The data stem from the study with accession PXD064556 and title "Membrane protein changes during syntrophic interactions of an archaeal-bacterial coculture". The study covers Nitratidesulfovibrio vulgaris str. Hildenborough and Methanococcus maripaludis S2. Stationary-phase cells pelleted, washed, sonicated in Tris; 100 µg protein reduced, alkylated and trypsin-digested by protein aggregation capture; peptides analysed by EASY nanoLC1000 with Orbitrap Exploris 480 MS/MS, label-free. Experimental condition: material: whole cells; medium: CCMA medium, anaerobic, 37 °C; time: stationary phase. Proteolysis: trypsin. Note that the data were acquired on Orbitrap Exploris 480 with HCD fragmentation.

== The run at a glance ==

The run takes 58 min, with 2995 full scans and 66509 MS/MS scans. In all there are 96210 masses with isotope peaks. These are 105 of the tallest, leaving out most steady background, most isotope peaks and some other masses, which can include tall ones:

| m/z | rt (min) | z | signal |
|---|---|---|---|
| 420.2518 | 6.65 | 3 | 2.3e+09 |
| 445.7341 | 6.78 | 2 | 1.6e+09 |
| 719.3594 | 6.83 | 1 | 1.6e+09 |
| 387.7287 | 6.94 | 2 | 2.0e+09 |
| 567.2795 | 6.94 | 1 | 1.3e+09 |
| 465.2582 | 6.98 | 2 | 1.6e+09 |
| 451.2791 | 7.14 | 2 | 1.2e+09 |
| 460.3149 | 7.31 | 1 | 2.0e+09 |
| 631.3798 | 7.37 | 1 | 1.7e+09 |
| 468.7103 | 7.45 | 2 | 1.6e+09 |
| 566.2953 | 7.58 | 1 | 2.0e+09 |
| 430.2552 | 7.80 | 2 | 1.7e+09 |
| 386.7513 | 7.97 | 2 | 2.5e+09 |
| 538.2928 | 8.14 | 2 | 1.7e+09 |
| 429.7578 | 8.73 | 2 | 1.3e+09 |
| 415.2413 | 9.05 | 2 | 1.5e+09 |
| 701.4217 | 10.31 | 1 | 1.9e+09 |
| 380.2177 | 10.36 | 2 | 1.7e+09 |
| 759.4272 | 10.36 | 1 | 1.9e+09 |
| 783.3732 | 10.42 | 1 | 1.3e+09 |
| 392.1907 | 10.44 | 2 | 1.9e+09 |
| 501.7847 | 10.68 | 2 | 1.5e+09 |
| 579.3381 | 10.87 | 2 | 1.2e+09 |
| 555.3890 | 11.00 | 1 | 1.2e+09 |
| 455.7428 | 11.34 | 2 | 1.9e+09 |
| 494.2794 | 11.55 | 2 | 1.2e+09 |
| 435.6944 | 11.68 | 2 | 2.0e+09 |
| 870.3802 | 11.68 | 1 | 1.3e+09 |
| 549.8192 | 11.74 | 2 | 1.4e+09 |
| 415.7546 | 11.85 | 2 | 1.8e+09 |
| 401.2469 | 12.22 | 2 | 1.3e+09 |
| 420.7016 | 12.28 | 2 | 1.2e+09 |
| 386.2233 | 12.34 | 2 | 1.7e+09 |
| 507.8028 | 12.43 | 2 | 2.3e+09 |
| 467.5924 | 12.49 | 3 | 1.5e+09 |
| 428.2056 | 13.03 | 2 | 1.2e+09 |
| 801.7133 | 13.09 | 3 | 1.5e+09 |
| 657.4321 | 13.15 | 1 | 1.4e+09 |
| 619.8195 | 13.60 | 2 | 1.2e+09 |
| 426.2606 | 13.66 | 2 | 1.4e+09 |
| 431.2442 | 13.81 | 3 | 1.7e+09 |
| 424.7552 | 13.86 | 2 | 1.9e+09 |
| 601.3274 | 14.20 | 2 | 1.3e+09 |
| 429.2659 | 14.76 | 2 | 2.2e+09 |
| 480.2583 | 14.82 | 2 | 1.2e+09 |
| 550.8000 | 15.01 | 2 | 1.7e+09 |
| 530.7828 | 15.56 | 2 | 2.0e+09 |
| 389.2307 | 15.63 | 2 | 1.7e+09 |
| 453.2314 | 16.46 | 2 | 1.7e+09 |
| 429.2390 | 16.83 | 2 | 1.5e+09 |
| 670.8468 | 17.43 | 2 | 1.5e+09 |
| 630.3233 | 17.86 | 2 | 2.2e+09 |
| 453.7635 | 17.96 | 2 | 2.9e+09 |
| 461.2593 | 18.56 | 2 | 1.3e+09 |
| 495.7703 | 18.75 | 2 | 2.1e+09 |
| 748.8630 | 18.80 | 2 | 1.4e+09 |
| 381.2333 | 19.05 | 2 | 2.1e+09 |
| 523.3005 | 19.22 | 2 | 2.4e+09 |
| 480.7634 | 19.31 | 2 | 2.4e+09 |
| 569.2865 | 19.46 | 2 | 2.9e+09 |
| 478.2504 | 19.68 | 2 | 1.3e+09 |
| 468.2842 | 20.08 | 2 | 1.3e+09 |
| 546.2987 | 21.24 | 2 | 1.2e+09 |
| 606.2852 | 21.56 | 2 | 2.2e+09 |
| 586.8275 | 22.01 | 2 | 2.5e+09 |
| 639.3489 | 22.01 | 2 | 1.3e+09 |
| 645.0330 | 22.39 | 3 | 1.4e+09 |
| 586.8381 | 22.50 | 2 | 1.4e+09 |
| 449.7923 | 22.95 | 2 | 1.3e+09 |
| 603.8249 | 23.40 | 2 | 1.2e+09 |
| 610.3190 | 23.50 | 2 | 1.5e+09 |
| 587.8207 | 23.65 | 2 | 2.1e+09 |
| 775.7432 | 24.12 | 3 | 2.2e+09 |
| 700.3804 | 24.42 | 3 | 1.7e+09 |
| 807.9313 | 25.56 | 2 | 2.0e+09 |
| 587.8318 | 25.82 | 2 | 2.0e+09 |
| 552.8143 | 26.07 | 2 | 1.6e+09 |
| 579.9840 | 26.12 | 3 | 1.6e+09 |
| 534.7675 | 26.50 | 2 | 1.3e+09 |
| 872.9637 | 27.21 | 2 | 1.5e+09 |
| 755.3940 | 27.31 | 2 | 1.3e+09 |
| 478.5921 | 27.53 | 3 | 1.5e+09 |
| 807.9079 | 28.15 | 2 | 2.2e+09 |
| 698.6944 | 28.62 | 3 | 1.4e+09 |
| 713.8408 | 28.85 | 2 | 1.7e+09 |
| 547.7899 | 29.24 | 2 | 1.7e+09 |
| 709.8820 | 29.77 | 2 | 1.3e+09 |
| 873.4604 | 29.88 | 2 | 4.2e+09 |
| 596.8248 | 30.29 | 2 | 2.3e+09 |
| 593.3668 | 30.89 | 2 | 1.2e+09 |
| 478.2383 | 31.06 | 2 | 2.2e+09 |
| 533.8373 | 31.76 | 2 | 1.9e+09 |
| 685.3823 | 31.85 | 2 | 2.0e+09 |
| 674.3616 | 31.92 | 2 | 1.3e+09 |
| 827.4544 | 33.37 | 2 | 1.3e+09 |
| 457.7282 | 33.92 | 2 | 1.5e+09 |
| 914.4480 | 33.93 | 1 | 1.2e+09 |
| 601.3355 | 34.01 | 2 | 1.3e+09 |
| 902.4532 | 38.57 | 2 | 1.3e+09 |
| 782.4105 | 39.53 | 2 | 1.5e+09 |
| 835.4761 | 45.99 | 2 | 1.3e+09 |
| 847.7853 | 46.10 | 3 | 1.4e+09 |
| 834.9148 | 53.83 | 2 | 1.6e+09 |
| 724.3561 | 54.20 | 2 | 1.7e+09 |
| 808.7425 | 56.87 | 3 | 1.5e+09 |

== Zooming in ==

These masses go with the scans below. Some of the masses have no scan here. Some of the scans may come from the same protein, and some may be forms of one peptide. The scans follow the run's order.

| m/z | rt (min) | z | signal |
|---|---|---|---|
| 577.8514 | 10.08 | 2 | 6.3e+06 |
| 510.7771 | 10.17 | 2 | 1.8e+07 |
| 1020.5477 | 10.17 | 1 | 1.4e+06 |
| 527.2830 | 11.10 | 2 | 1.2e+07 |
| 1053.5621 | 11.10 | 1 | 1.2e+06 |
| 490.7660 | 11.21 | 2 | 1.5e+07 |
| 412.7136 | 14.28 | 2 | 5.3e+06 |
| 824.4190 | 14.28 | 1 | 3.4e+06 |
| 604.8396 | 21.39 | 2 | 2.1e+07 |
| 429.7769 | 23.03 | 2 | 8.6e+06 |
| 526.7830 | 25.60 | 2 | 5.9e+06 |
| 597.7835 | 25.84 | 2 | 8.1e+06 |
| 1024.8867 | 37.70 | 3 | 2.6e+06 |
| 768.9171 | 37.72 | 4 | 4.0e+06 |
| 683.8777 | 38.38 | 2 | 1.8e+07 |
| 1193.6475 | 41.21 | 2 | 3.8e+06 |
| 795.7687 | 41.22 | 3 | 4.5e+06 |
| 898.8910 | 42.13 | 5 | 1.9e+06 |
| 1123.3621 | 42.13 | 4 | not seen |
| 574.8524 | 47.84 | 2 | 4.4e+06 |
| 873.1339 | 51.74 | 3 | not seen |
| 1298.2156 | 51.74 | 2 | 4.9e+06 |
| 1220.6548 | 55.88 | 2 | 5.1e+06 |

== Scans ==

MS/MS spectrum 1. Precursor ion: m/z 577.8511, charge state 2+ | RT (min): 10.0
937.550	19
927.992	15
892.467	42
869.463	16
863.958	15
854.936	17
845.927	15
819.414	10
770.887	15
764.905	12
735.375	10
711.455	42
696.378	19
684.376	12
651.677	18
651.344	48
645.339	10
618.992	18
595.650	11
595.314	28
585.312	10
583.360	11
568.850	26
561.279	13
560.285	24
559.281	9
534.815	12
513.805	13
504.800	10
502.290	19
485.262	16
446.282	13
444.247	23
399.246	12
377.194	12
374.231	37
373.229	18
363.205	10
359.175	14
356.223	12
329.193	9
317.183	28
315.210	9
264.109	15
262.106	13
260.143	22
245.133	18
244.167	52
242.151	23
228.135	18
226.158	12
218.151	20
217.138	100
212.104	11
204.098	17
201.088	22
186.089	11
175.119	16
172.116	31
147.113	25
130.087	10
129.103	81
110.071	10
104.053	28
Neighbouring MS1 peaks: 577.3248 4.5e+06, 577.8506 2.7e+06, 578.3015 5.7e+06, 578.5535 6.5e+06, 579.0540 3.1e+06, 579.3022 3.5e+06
Rank 1: RLELAKPEAK - 60%
From: Aspartate carbamoyltransferase catalytic subunit (pyrB, Q727F4, Nitratidesulfovibrio vulgaris), if the peptide is right
Peak labels:
y1	147.113
y2	218.151
y4	444.247
b5	583.360
b6	711.455
b8	937.550
b9(2+)	504.800
y1-H2O	129.103
y1-NH3	130.087
p-H2O(2+)	568.850

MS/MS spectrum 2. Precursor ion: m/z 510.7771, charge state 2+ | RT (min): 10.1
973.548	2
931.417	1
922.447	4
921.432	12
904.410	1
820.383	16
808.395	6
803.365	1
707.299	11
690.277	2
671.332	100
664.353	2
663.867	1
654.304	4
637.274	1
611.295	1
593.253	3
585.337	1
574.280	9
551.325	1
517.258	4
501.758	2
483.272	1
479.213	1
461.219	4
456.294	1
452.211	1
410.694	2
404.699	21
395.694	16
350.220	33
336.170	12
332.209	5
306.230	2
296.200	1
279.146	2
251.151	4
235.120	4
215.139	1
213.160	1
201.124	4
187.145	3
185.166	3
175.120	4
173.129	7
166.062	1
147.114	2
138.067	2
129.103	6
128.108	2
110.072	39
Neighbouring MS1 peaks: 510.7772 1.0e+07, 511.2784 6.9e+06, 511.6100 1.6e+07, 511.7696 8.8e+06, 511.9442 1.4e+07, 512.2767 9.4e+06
Rank 1: VLHPGPMNR - 99%
From: Aspartate carbamoyltransferase catalytic subunit (pyrB, Q727F4, Nitratidesulfovibrio vulgaris)
Peak labels:
y1	175.120
y4	517.258
y5	574.280
y6	671.332
y6(2+)	336.170
y7	808.395
y7(2+)	404.699
b2	213.160
b3	350.220
y6-NH3	654.304
b3-H2O	332.209
a2	185.166
internal-HP	235.120
internal-LH	251.151
H immonium	110.072
Probably co-isolated: STQDKPYKEIAPR (3+), giving y4 456.294, y5 585.337, b7 820.383, y8 973.548

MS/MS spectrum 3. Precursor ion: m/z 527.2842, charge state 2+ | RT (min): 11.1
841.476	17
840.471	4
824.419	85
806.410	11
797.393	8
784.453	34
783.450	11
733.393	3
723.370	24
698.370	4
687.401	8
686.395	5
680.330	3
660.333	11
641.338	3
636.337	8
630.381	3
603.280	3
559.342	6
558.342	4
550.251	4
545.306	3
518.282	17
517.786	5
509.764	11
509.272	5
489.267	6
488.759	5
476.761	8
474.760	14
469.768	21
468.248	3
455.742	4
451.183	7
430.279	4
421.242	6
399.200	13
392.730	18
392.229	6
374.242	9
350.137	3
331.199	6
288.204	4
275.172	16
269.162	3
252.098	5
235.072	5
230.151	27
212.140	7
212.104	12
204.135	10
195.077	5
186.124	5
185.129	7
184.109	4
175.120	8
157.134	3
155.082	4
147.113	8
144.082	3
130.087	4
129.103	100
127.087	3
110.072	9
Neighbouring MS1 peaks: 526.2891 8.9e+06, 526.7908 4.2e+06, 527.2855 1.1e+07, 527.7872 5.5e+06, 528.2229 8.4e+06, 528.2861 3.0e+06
Rank 1: TKTSFDVAGK - 99%
From: Aspartate carbamoyltransferase catalytic subunit (pyrB, Q727F4, Nitratidesulfovibrio vulgaris)
Peak labels:
y1	147.113
y2	204.135
y3	275.172
y4	374.242
y5	489.267
y6	636.337
y7	723.370
y8	824.419
y9(2+)	476.761
b2	230.151
b3	331.199
b6	680.330
y1-H2O	129.103
y1-NH3	130.087
y2-H2O	186.124
y8-H2O	806.410
y9-NH3(2+)	468.248
b2-H2O	212.140
p-H2O(2+)	518.282
internal-SFD	350.137
internal-TSFD	451.183

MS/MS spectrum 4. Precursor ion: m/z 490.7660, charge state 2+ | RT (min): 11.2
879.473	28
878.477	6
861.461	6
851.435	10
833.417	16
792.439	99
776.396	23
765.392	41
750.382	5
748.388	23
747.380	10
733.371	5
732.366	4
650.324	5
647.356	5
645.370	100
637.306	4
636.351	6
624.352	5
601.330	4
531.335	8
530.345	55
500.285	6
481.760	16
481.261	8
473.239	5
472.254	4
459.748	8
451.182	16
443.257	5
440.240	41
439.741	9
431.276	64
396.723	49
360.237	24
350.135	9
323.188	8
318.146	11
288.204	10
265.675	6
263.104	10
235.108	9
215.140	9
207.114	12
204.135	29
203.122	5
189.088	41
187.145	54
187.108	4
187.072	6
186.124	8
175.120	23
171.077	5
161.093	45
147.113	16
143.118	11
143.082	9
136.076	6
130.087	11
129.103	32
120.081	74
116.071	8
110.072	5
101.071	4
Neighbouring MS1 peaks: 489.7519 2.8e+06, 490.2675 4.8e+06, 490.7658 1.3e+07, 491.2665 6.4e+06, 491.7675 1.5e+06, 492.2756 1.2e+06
Rank 1: TSFDVAGKR - 99%
From: Aspartate carbamoyltransferase catalytic subunit (pyrB, Q727F4, Nitratidesulfovibrio vulgaris)
Peak labels:
y1	175.120
y3	360.237
y4	431.276
y5	530.345
y5(2+)	265.675
y6	645.370
y6(2+)	323.188
y7	792.439
y7(2+)	396.723
y8	879.473
y8(2+)	440.240
b2	189.088
b4	451.182
y8-H2O	861.461
b2-H2O	171.077
b3-H2O	318.146
a2	161.093
p-H2O(2+)	481.760
internal-GK	186.124
internal-SF-CO	207.114
internal-SF	235.108
internal-FD	263.104
internal-SFD	350.135
F immonium	120.081

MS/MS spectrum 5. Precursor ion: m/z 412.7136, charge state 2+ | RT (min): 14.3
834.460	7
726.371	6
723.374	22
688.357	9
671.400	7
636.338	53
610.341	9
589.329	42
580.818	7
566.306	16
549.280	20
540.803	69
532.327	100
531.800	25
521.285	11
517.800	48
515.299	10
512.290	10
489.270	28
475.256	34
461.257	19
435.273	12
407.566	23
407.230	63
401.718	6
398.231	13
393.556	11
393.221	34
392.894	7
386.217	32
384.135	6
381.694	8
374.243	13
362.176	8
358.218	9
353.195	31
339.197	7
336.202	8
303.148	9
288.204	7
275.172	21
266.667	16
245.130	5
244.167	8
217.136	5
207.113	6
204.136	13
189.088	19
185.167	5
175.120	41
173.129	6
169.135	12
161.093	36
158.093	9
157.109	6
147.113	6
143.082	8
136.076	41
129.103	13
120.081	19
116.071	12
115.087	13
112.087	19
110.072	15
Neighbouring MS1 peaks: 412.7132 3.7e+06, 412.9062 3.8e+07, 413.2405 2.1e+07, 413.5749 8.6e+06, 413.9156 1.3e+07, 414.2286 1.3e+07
Against scan 4, the neutral mass is about 156.10 Da lighter. Recurring here: that scan's b2. Shifted by that mass: that scan's y3 to 204.136 (y2 here), y4 to 275.172 (y3 here), y5 to 374.243 (y4 here), y6 to 489.270 (y5 here), y7 to 636.338 (y6 here).
Rank 1: TSFDVAGK - 99%
From: Aspartate carbamoyltransferase catalytic subunit (pyrB, Q727F4, Nitratidesulfovibrio vulgaris)
Peak labels:
y1	147.113
y2	204.136
y3	275.172
y4	374.243
y5	489.270
y6	636.338
y7	723.374
b2	189.088
y1-H2O	129.103
a2	161.093
F immonium	120.081
Probably co-isolated: RGTAYRPFLR (3+), giving y1 175.120, y2 288.204, b4 386.217, y3 435.273, y4 532.327, b5 549.280

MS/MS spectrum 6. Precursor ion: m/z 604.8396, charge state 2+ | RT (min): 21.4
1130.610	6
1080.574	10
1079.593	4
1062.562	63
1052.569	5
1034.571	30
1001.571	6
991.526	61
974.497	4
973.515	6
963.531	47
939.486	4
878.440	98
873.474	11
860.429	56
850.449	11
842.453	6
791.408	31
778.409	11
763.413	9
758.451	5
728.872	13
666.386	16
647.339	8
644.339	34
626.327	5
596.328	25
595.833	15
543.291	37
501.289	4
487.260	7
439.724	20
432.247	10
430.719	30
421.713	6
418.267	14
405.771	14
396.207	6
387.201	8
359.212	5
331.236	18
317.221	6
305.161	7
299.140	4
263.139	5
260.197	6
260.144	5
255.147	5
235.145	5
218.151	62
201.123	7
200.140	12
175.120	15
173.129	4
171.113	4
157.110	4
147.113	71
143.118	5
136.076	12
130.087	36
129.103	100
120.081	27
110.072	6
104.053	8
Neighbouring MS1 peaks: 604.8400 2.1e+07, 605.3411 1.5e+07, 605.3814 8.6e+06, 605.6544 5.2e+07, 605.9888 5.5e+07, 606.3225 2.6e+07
Rank 1: RLSADTFSLAK - 99%
From: Aspartate carbamoyltransferase catalytic subunit (pyrB, Q727F4, Nitratidesulfovibrio vulgaris)
Peak labels:
y1	147.113
y2	218.151
y3	331.236
y4	418.267
y6	666.386
y9	939.486
y10	1052.569
b5	543.291
b6	644.339
b7	791.408
b7(2+)	396.207
b8	878.440
b8(2+)	439.724
b9	991.526
b10	1062.562
y1-H2O	129.103
y1-NH3	130.087
y2-H2O	200.140
y2-NH3	201.123
b6-H2O	626.327
b7-H2O(2+)	387.201
b8-H2O	860.429
b8-H2O(2+)	430.719
b9-H2O	973.515
b9-NH3	974.497
b9-H2O(2+)	487.260
a7	763.413
a8	850.449
a9	963.531
a10	1034.571
p-H2O(2+)	595.833
p-NH3(2+)	596.328
F immonium	120.081
Probably co-isolated: MKVYYEKDANLEALK (3+), giving b2 260.144, y2 260.197, b3 359.212, y8 873.474, y9 1001.571, y10 1130.610

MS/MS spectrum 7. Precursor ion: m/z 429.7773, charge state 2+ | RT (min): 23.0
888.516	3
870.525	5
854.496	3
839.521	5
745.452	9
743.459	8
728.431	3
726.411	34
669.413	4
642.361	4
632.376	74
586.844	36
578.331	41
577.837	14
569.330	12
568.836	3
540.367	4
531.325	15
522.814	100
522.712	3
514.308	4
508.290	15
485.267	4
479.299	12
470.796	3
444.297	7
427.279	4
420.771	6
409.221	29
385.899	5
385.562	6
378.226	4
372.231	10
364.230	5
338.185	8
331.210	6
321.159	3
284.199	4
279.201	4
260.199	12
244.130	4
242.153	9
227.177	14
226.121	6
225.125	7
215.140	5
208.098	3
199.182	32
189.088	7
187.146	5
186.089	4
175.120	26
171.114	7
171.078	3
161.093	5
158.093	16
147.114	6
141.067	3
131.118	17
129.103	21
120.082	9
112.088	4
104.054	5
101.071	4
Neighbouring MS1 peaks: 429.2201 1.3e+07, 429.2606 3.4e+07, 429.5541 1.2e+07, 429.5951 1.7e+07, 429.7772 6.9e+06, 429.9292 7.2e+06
Rank 1: LLTSLGVR - 99%
From: Aspartate carbamoyltransferase catalytic subunit (pyrB, Q727F4, Nitratidesulfovibrio vulgaris)
Peak labels:
y1	175.120
y3	331.210
y4	444.297
y5	531.325
y6	632.376
y7	745.452
b2	227.177
y1-NH3	158.093
y7-NH3	728.431
y7-H2O(2+)	364.230
a2	199.182
p-H2O(2+)	420.771
R-NH3 immonium	112.088

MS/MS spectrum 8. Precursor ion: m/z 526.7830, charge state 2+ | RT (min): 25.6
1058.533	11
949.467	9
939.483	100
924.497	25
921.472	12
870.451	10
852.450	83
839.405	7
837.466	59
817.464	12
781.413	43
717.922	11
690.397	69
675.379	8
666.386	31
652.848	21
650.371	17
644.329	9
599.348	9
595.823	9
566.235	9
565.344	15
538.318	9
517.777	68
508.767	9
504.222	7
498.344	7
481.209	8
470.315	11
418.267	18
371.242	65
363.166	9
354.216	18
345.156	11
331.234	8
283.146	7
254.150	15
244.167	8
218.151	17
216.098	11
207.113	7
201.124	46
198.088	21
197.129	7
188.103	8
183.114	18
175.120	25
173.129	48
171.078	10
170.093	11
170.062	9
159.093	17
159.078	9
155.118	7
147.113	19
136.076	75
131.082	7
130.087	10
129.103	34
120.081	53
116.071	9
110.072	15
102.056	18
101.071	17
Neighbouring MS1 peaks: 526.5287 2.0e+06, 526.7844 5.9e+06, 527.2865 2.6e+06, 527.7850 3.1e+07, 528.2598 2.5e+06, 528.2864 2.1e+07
Relative to scan 6, the neutral mass is about 156.11 Da lighter. Shared peaks include scan 6's y1, y2, y3, y4, y6 and y9.
Rank 1: LSADTFSLAK - 90%
From: Aspartate carbamoyltransferase catalytic subunit (pyrB, Q727F4, Nitratidesulfovibrio vulgaris)
Peak labels:
y1	147.113
y2	218.151
y3	331.234
y4	418.267
y6	666.386
y7	781.413
y8	852.450
y9	939.483
b2	201.124
y1-H2O	129.103
y1-NH3	130.087
y9-H2O	921.472
b2-H2O	183.114
b3-H2O	254.150
a2	173.129
a3	244.167
p-H2O(2+)	517.777
internal-SA-CO	131.082
internal-SA	159.078
F immonium	120.081

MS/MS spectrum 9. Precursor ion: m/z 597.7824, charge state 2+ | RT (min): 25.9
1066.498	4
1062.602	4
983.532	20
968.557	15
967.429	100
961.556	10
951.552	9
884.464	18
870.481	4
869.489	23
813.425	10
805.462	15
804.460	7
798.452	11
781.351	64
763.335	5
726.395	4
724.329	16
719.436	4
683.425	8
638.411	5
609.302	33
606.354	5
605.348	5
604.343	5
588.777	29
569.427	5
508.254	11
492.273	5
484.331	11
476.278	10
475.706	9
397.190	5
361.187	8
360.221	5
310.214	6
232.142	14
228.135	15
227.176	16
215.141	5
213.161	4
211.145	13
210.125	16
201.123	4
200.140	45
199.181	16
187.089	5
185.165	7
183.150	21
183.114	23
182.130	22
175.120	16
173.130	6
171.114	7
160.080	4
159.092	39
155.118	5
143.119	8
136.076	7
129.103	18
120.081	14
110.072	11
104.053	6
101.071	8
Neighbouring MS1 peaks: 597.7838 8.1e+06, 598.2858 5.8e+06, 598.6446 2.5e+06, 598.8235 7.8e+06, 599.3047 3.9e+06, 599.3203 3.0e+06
Rank 1: QVWGDTFEGR - 99%
From: Aspartate carbamoyltransferase catalytic subunit (pyrB, Q727F4, Nitratidesulfovibrio vulgaris)
Peak labels:
y1	175.120
y2	232.142
y3	361.187
y4	508.254
y5	609.302
y6	724.329
y7	781.351
y8	967.429
y9	1066.498
b2	228.135
y7-H2O	763.335
y8-NH3(2+)	475.706
b2-H2O	210.125
b3-NH3	397.190
a1	101.071
a2	200.140
p-H2O(2+)	588.777
F immonium	120.081
W immonium	159.092
Probably co-isolated: ILVADAQPLVR (2+), giving b2 227.176, y6 683.425, y7 798.452, y8 869.489, y9 968.557

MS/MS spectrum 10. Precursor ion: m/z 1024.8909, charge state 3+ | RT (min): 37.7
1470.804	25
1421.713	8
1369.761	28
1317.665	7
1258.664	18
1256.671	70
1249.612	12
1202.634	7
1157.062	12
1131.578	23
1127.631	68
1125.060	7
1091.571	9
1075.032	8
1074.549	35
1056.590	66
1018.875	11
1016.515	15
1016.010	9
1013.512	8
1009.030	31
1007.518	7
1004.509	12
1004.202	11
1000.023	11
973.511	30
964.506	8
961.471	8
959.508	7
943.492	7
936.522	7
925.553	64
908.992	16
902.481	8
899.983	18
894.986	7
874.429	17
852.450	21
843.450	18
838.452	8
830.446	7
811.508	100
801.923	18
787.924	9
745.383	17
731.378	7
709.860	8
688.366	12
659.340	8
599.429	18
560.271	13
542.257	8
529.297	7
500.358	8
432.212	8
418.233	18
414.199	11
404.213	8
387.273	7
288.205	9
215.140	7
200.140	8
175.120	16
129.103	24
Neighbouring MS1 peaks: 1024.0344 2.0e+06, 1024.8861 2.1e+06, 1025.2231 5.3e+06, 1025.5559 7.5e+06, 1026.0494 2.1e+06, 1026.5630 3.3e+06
Rank 1: SGSSLQKGESLKDTALTLEAMNPDVLVIR - 99%
From: Aspartate carbamoyltransferase catalytic subunit (pyrB, Q727F4, Nitratidesulfovibrio vulgaris)
Peak labels:
y1	175.120
y2	288.205
y3	387.273
y4	500.358
y5	599.429
y7	811.508
y8	925.553
y9	1056.590
y10	1127.631
y11	1256.671
y12	1369.761
y13	1470.804
b5	432.212
b6	560.271
b7	688.366
b8	745.383
b9	874.429
b10	961.471
b11	1074.549
b12	1202.634
b13	1317.665
b13(2+)	659.340
b14(2+)	709.860
b16(2+)	801.923
b17(2+)	852.450
b18(2+)	908.992
b19(2+)	973.511
b20(2+)	1009.030
b22(2+)	1131.578
b5-H2O	414.199
b6-H2O	542.257
b17-H2O(2+)	843.450
b18-H2O(2+)	899.983
b19-H2O(2+)	964.506
b20-H2O(2+)	1000.023
a5	404.213
p-H2O(3+)	1018.875
internal-LT	215.140

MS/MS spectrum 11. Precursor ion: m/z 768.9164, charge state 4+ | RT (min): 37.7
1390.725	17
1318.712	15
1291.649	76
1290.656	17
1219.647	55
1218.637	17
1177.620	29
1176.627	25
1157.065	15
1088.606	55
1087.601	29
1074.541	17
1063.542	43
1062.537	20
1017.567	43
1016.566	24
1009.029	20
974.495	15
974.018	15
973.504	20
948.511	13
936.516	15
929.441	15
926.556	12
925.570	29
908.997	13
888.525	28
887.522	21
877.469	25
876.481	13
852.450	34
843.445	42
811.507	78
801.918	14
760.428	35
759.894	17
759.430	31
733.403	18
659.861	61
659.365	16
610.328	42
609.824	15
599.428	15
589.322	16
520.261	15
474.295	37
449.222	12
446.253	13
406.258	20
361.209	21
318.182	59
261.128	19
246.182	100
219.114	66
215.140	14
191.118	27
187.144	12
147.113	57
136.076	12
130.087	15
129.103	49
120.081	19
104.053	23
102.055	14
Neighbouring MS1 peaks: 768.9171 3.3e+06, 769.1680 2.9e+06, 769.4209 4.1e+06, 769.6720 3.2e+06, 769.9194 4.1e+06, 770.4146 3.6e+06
Same neutral mass as scan 10, in a different charge state and at about the same time. The peaks in common include that scan's b11, b16(2+), b17(2+), b18(2+), b19(2+), b20(2+), y5 and y7.
Rank 1: SGSSLQKGESLKDTALTLEAMNPDVLVIR - 90%
From: Aspartate carbamoyltransferase catalytic subunit (pyrB, Q727F4, Nitratidesulfovibrio vulgaris)
Peak labels:
y5	599.428
y7	811.507
y7(2+)	406.258
b11	1074.541
b16(2+)	801.918
b17(2+)	852.450
b18(2+)	908.997
b19(2+)	973.504
b20(2+)	1009.029
b17-H2O(2+)	843.445
E immonium	102.055
M immonium	104.053

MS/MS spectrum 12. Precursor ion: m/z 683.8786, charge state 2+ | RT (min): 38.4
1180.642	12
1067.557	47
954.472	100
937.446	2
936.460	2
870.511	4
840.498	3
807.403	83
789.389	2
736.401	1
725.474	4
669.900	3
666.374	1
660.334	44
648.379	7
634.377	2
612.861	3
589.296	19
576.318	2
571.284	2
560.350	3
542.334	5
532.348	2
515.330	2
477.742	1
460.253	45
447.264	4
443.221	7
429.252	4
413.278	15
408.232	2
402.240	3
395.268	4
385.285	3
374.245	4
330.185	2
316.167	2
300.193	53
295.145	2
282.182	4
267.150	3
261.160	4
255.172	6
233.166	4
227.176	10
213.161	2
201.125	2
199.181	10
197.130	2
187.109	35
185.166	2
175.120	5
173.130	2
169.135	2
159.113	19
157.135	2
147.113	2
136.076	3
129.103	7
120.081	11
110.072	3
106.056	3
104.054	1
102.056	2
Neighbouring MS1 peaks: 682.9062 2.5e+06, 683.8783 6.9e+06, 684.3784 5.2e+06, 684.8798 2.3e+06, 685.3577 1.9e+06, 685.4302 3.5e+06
Rank 1: SVILFFAEPSTR - 99%
From: Aspartate carbamoyltransferase catalytic subunit (pyrB, Q727F4, Nitratidesulfovibrio vulgaris)
Peak labels:
y1	175.120
y4	460.253
y5	589.296
y6	660.334
y7	807.403
y8	954.472
y8(2+)	477.742
y9	1067.557
y10	1180.642
b2	187.109
b3	300.193
b4	413.278
b5	560.350
y5-H2O	571.284
y7-H2O	789.389
y8-H2O	936.460
y8-NH3	937.446
b3-H2O	282.182
b4-H2O	395.268
b5-H2O	542.334
a2	159.113
a4	385.285
a5	532.348
internal-VI-CO	185.166
internal-IL-CO	199.181
internal-VI	213.161
internal-IL	227.176
internal-LF-CO	233.166
internal-LF	261.160
internal-FF-CO	267.150
internal-FF	295.145
internal-ILF	374.245
internal-LFF	408.232
E immonium	102.056
F immonium	120.081

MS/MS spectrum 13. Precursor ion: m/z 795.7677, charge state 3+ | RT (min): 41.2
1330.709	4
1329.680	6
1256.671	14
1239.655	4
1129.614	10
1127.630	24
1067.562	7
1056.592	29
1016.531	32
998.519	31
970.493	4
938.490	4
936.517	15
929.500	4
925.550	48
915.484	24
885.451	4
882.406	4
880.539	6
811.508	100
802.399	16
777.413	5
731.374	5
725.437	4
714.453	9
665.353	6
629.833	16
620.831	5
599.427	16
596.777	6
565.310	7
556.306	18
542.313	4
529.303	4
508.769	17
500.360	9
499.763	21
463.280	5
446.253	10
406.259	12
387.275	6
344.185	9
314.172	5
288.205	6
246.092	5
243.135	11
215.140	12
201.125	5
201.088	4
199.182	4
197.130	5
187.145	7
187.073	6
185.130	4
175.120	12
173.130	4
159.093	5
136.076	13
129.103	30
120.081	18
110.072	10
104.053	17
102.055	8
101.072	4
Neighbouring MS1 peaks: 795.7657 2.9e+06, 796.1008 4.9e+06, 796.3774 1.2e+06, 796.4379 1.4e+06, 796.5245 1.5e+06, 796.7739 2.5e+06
Compared with scan 11, the neutral mass is about 687.36 Da lighter. The peaks in common include that scan's y5, y7 and y7(2+). Moved by the same mass, divided by the ion's charge: that scan's b17(2+) to 508.769 (b10(2+) here), b18(2+) to 565.310 (b11(2+) here), b19(2+) to 629.833 (b12(2+) here), b20(2+) to 665.353 (b13(2+) here).
Rank 1: GESLKDTALTLEAMNPDVLVIR - 99%
From: Aspartate carbamoyltransferase catalytic subunit (pyrB, Q727F4, Nitratidesulfovibrio vulgaris)
Peak labels:
y1	175.120
y2	288.205
y3	387.275
y4	500.360
y5	599.427
y6	714.453
y7	811.508
y7(2+)	406.259
y8	925.550
y8(2+)	463.280
y9	1056.592
y10	1127.630
y11	1256.671
b2	187.073
b8	802.399
b9	915.484
b10	1016.531
b10(2+)	508.769
b11	1129.614
b11(2+)	565.310
b12(2+)	629.833
b13(2+)	665.353
y11-NH3	1239.655
b10-H2O	998.519
b10-H2O(2+)	499.763
b11-H2O(2+)	556.306
b12-H2O(2+)	620.831
internal-SL-CO	173.130
internal-AL	185.130
internal-LT-CO	187.145
internal-LT-H2O	197.130
internal-EA	201.088
internal-SL	201.125
internal-LT	215.140
internal-LE	243.135
internal-MN	246.092
internal-LEA	314.172
internal-TLE	344.185
E immonium	102.055
M immonium	104.053

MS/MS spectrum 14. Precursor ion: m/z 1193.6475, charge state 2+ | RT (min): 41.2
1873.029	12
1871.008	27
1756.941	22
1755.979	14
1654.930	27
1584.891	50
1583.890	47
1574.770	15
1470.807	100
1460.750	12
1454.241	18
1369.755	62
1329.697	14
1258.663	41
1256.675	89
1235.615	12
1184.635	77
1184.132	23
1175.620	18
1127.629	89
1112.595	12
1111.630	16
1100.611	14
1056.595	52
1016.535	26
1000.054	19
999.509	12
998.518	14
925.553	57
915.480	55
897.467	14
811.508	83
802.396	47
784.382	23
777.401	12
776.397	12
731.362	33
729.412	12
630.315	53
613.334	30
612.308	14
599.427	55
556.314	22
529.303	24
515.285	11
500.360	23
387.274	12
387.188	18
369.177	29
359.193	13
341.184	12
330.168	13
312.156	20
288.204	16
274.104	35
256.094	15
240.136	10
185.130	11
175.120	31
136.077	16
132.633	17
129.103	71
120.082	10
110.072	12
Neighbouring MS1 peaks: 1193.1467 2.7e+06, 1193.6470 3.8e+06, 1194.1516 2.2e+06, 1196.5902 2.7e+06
Rank 1: GESLKDTALTLEAMNPDVLVIR selected as M+1 - 99%
From: Aspartate carbamoyltransferase catalytic subunit (pyrB, Q727F4, Nitratidesulfovibrio vulgaris)
Peak labels:
y1	175.120
y2	288.204
y3	387.274
y4	500.360
y5	599.427
y7	811.508
y8	925.553
y9	1056.595
y10	1127.629
y11	1256.675
y12	1369.755
y13	1470.807
y14	1583.890
y15	1654.930
y16	1755.979
y17	1871.008
y18(2+)	1000.054
b3	274.104
b4	387.188
b5	515.285
b6	630.315
b7	731.362
b8	802.396
b9	915.480
b10	1016.535
b12	1258.663
b13	1329.697
b14	1460.750
b15	1574.770
b3-H2O	256.094
b4-H2O	369.177
b6-H2O	612.308
b8-H2O	784.382
b9-H2O	897.467
b10-H2O	998.518
b10-NH3	999.509
b11-NH3	1112.595
a4	359.193
p-H2O(2+)	1184.132
p-NH3(2+)	1184.635
internal-AL	185.130
internal-PDV	312.156
internal-ESL	330.168
y14 iso1	1584.891

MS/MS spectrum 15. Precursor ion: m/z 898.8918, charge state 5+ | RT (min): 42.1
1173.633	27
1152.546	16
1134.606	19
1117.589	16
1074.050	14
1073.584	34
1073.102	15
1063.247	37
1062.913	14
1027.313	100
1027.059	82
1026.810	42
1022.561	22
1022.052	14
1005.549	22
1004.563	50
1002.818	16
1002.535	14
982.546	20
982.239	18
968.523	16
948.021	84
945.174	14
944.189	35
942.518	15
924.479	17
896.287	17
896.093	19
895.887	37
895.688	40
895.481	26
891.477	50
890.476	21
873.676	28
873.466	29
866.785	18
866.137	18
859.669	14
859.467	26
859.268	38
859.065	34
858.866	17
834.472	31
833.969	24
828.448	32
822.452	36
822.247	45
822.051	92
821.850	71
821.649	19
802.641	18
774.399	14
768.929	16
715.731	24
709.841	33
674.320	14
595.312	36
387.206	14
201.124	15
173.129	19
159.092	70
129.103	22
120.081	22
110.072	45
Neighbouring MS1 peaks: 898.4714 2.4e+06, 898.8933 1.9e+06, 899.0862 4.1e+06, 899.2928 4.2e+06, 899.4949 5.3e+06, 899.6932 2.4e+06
Rank 1: SLWPHKDLLDVDQLSKDELLHLLDTAAQFHEINRRPVK - 90%
From: Aspartate carbamoyltransferase catalytic subunit (pyrB, Q727F4, Nitratidesulfovibrio vulgaris)
Peak labels:
y14(2+)	833.969
y15(2+)	891.477
y16(2+)	948.021
y17(2+)	1004.563
y18(2+)	1073.102
y18(3+)	715.731
y24(3+)	944.189
y27(3+)	1062.913
y35(5+)	821.649
y36(5+)	858.866
b2	201.124
b3	387.206
b13(2+)	774.399
b20(2+)	1173.633
b21(3+)	828.448
b22(3+)	866.137
y1-H2O	129.103
b9-NH3	1073.584
a2	173.129
p-NH3(5+)	895.481
H immonium	110.072
F immonium	120.081
W immonium	159.092
y35(5+) iso1	821.850
y35(5+) iso2	822.051
y35(5+) iso3	822.247
y14(2+) iso1	834.472
y36(5+) iso1	859.065
y36(5+) iso2	859.268
y36(5+) iso3	859.467
p-NH3(5+) iso1	895.688
p-NH3(5+) iso2	895.887
p-NH3(5+) iso3	896.093
y27(3+) iso1	1063.247

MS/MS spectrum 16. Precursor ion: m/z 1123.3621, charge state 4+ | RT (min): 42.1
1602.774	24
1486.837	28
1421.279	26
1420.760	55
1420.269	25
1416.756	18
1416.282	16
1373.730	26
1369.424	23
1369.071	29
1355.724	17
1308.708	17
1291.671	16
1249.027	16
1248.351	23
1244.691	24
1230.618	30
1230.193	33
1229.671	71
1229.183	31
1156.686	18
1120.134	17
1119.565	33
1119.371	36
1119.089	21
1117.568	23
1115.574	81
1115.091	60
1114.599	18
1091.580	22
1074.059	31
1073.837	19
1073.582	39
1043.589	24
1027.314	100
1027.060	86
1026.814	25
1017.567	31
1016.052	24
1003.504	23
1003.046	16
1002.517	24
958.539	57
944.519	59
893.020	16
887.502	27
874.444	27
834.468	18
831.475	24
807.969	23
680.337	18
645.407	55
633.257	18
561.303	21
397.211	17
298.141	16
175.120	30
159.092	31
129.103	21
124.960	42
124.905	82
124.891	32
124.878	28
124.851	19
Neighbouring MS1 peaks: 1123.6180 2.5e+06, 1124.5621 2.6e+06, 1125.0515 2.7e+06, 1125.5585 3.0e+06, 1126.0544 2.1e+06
Rank 1: SLWPHKDLLDVDQLSKDELLHLLDTAAQFHEINRRPVK - 60%
From: Aspartate carbamoyltransferase catalytic subunit (pyrB, Q727F4, Nitratidesulfovibrio vulgaris), if the peptide is right
Peak labels:
b15(2+)	874.444
y1-H2O	129.103
b9-NH3	1073.582
p-NH3(4+)	1119.089
W immonium	159.092

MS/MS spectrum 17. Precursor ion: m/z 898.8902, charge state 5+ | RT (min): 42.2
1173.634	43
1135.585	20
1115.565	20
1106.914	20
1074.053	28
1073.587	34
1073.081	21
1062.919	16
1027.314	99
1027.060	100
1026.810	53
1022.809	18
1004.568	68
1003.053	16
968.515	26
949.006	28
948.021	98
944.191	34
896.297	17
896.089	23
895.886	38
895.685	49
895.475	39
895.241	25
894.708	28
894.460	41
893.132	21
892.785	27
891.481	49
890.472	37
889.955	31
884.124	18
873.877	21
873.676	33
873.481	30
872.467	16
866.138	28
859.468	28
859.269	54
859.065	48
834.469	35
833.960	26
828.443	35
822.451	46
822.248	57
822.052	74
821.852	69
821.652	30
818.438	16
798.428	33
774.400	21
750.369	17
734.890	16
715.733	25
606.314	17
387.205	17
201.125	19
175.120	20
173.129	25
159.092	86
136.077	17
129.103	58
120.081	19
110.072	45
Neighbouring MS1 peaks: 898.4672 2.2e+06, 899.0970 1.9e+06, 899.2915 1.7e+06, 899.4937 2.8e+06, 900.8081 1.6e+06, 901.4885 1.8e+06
The same precursor as scan 15 and at about the same time. Recurring here: that scan's y15(2+), y16(2+), y17(2+), y18(2+), y18(3+), y24(3+), y27(3+) and y35(5+).
Rank 1: SLWPHKDLLDVDQLSKDELLHLLDTAAQFHEINRRPVK - 90%
From: Aspartate carbamoyltransferase catalytic subunit (pyrB, Q727F4, Nitratidesulfovibrio vulgaris)
Peak labels:
y14(2+)	833.960
y15(2+)	891.481
y16(2+)	948.021
y17(2+)	1004.568
y18(2+)	1073.081
y18(3+)	715.733
y22(3+)	872.467
y24(3+)	944.191
y27(3+)	1062.919
y35(5+)	821.652
b2	201.125
b3	387.205
b13(2+)	774.400
b20(2+)	1173.634
b21(3+)	828.443
b22(3+)	866.138
y1-H2O	129.103
b9-NH3	1073.587
a2	173.129
p-NH3(5+)	895.475
H immonium	110.072
F immonium	120.081
W immonium	159.092
y35(5+) iso1	821.852
y35(5+) iso2	822.052
y35(5+) iso3	822.248
y14(2+) iso1	834.469

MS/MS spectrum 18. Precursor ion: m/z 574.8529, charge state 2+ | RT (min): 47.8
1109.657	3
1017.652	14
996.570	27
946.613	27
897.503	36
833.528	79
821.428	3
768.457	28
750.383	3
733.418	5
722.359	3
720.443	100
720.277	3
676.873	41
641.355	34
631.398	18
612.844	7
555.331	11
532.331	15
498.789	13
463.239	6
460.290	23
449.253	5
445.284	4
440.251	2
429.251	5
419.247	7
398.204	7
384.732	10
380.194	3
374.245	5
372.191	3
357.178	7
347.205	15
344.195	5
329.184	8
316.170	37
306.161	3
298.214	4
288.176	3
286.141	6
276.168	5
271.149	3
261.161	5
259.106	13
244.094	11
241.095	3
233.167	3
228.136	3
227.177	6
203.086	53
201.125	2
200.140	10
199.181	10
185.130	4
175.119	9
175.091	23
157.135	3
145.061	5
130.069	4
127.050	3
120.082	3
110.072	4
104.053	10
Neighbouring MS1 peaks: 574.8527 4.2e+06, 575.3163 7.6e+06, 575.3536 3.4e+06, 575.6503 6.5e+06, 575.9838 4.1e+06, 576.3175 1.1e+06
Rank 1: MAILFLLATR - 99%
From: Aspartate carbamoyltransferase catalytic subunit (pyrB, Q727F4, Nitratidesulfovibrio vulgaris)
Peak labels:
y1	175.119
y2	276.168
y3	347.205
y4	460.290
y6	720.443
y7	833.528
y8	946.613
y9	1017.652
b2	203.086
b3	316.170
b4	429.251
a2	175.091
a3	288.176
internal-AI-CO	157.135
internal-AI	185.130
internal-IL-CO	199.181
internal-IL	227.177
internal-LF-CO	233.167
internal-LF	261.161
internal-AIL	298.214
internal-ILF	374.245
internal-AILF	445.284
M immonium	104.053
F immonium	120.082
Probably co-isolated: GSNLAGDIVEHVLLMR (3+), giving b2 145.061, b3 259.106, y2 306.161, b4 372.191, y3 419.247, y4 532.331, y5 631.398, y6 768.457, y7 897.503, y8 996.570, y9 1109.657

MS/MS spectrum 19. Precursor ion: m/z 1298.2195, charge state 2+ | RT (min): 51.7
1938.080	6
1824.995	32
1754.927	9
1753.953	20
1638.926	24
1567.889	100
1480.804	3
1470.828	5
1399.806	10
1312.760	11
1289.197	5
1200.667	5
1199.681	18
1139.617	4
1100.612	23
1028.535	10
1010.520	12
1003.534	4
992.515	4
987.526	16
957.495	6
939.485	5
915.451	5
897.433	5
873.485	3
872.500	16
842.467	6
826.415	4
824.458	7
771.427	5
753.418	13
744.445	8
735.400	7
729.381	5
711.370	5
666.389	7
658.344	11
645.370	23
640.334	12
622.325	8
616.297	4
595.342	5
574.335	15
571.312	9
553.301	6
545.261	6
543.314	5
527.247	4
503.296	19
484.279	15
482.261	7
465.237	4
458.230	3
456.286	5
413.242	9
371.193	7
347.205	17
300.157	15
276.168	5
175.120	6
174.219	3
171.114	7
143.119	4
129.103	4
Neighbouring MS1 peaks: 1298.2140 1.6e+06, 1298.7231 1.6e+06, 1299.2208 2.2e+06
Rank 1: GLEIASSIADAPASLVLDQVAAGVATR - 90%
From: Aspartate carbamoyltransferase catalytic subunit (pyrB, Q727F4, Nitratidesulfovibrio vulgaris)
Peak labels:
y1	175.120
y2	276.168
y3	347.205
y5	503.296
y6	574.335
y7	645.370
y8	744.445
y9	872.500
y10	987.526
y11	1100.612
y12	1199.681
y13	1312.760
y14	1399.806
y15	1470.828
y16	1567.889
y17	1638.926
y18	1753.953
y19	1824.995
y20	1938.080
b2	171.114
b3	300.157
b4	413.242
b5	484.279
b6	571.312
b7	658.344
b8	771.427
b9	842.467
b10	957.495
b11	1028.535
b6-H2O	553.301
b7-H2O	640.334
b8-H2O	753.418
b9-H2O	824.458
b10-H2O	939.485
b11-H2O	1010.520
a2	143.119
a5	456.286
a6	543.314
p-H2O(2+)	1289.197
internal-IADA	371.193

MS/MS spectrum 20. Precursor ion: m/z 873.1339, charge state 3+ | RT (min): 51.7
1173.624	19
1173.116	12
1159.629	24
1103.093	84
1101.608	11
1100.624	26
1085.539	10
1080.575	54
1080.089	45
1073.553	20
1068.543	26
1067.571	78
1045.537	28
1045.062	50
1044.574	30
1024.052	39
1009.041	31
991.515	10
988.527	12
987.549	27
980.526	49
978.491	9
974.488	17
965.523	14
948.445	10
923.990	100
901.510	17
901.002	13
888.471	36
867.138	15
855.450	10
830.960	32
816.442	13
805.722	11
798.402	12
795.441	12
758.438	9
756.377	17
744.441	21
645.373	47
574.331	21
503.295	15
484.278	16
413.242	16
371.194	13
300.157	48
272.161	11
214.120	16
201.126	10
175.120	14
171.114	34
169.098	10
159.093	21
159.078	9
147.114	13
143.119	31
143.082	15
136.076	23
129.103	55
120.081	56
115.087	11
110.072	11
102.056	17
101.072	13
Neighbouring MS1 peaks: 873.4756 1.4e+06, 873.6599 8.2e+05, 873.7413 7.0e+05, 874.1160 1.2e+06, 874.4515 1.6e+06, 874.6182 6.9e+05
Rank 1: unidentified

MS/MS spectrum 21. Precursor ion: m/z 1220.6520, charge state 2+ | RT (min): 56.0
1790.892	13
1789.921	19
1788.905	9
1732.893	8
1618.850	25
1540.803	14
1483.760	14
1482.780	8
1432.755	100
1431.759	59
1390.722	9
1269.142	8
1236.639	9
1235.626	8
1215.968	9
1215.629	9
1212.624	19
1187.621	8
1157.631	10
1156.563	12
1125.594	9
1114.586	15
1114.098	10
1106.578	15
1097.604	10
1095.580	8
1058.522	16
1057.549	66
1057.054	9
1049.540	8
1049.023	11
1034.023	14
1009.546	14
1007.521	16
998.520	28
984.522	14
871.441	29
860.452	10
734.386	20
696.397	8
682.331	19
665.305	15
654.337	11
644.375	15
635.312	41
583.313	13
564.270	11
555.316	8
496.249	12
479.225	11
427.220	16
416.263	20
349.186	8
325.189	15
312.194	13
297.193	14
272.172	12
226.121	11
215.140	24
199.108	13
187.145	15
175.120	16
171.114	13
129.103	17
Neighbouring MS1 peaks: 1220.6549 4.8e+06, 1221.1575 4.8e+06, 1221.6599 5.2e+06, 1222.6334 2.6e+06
Rank 1: TLLPAGVGNWPVEVFTDLDAAVR - 99%
From: Aspartate carbamoyltransferase catalytic subunit (pyrB, Q727F4, Nitratidesulfovibrio vulgaris)
Peak labels:
y1	175.120
y4	416.263
y6	644.375
y8	860.452
y9	1007.521
y11	1235.626
y13	1431.759
y16	1788.905
y20(2+)	1057.054
b2	215.140
b10	1009.546
a2	187.145
internal-PAG	226.121
internal-PAGV	325.189
y11 iso1	1236.639
y13 iso1	1432.755

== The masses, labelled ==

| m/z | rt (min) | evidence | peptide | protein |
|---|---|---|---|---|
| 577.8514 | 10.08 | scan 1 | RLELAKPEAK (uncertain) | pyrB, if the peptide is right |
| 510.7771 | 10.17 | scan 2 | VLHPGPMNR | pyrB |
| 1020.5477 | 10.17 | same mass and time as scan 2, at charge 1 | VLHPGPMNR | pyrB |
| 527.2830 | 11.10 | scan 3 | TKTSFDVAGK | pyrB |
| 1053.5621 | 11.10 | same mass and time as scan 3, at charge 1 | TKTSFDVAGK | pyrB |
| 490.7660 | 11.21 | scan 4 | TSFDVAGKR | pyrB |
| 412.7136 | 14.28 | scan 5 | TSFDVAGK | pyrB |
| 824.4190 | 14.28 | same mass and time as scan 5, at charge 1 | TSFDVAGK | pyrB |
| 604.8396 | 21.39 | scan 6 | RLSADTFSLAK | pyrB |
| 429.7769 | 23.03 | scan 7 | LLTSLGVR | pyrB |
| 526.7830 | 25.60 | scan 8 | LSADTFSLAK | pyrB |
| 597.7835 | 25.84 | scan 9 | QVWGDTFEGR | pyrB |
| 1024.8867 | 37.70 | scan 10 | SGSSLQKGESLKDTALTLEAMNPDVLVIR | pyrB |
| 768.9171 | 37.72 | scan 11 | SGSSLQKGESLKDTALTLEAMNPDVLVIR | pyrB |
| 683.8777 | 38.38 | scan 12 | SVILFFAEPSTR | pyrB |
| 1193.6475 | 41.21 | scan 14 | GESLKDTALTLEAMNPDVLVIR selected as M+1 | pyrB |
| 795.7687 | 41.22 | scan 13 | GESLKDTALTLEAMNPDVLVIR | pyrB |
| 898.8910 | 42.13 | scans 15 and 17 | SLWPHKDLLDVDQLSKDELLHLLDTAAQFHEINRRPVK | pyrB |
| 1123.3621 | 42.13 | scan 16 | SLWPHKDLLDVDQLSKDELLHLLDTAAQFHEINRRPVK (uncertain) | pyrB, if the peptide is right |
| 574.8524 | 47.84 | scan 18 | MAILFLLATR | pyrB |
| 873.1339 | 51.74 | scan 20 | unknown | - |
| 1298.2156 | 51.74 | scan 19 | GLEIASSIADAPASLVLDQVAAGVATR | pyrB |
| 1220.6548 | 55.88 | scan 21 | TLLPAGVGNWPVEVFTDLDAAVR | pyrB |

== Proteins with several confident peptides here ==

- Scans 2, 3, 4, 5, 6, 7, 8, 9, 10, 11, 12, 13, 14, 15, 17, 18, 19 and 21: 15 peptides of Aspartate carbamoyltransferase catalytic subunit (pyrB, Q727F4, Nitratidesulfovibrio vulgaris). These scans cover residues 7-44, 53-114, 155-164, 184-191, 199-221 and 267-312 of its 317 residues. Scans 1 and 16 may belong here too.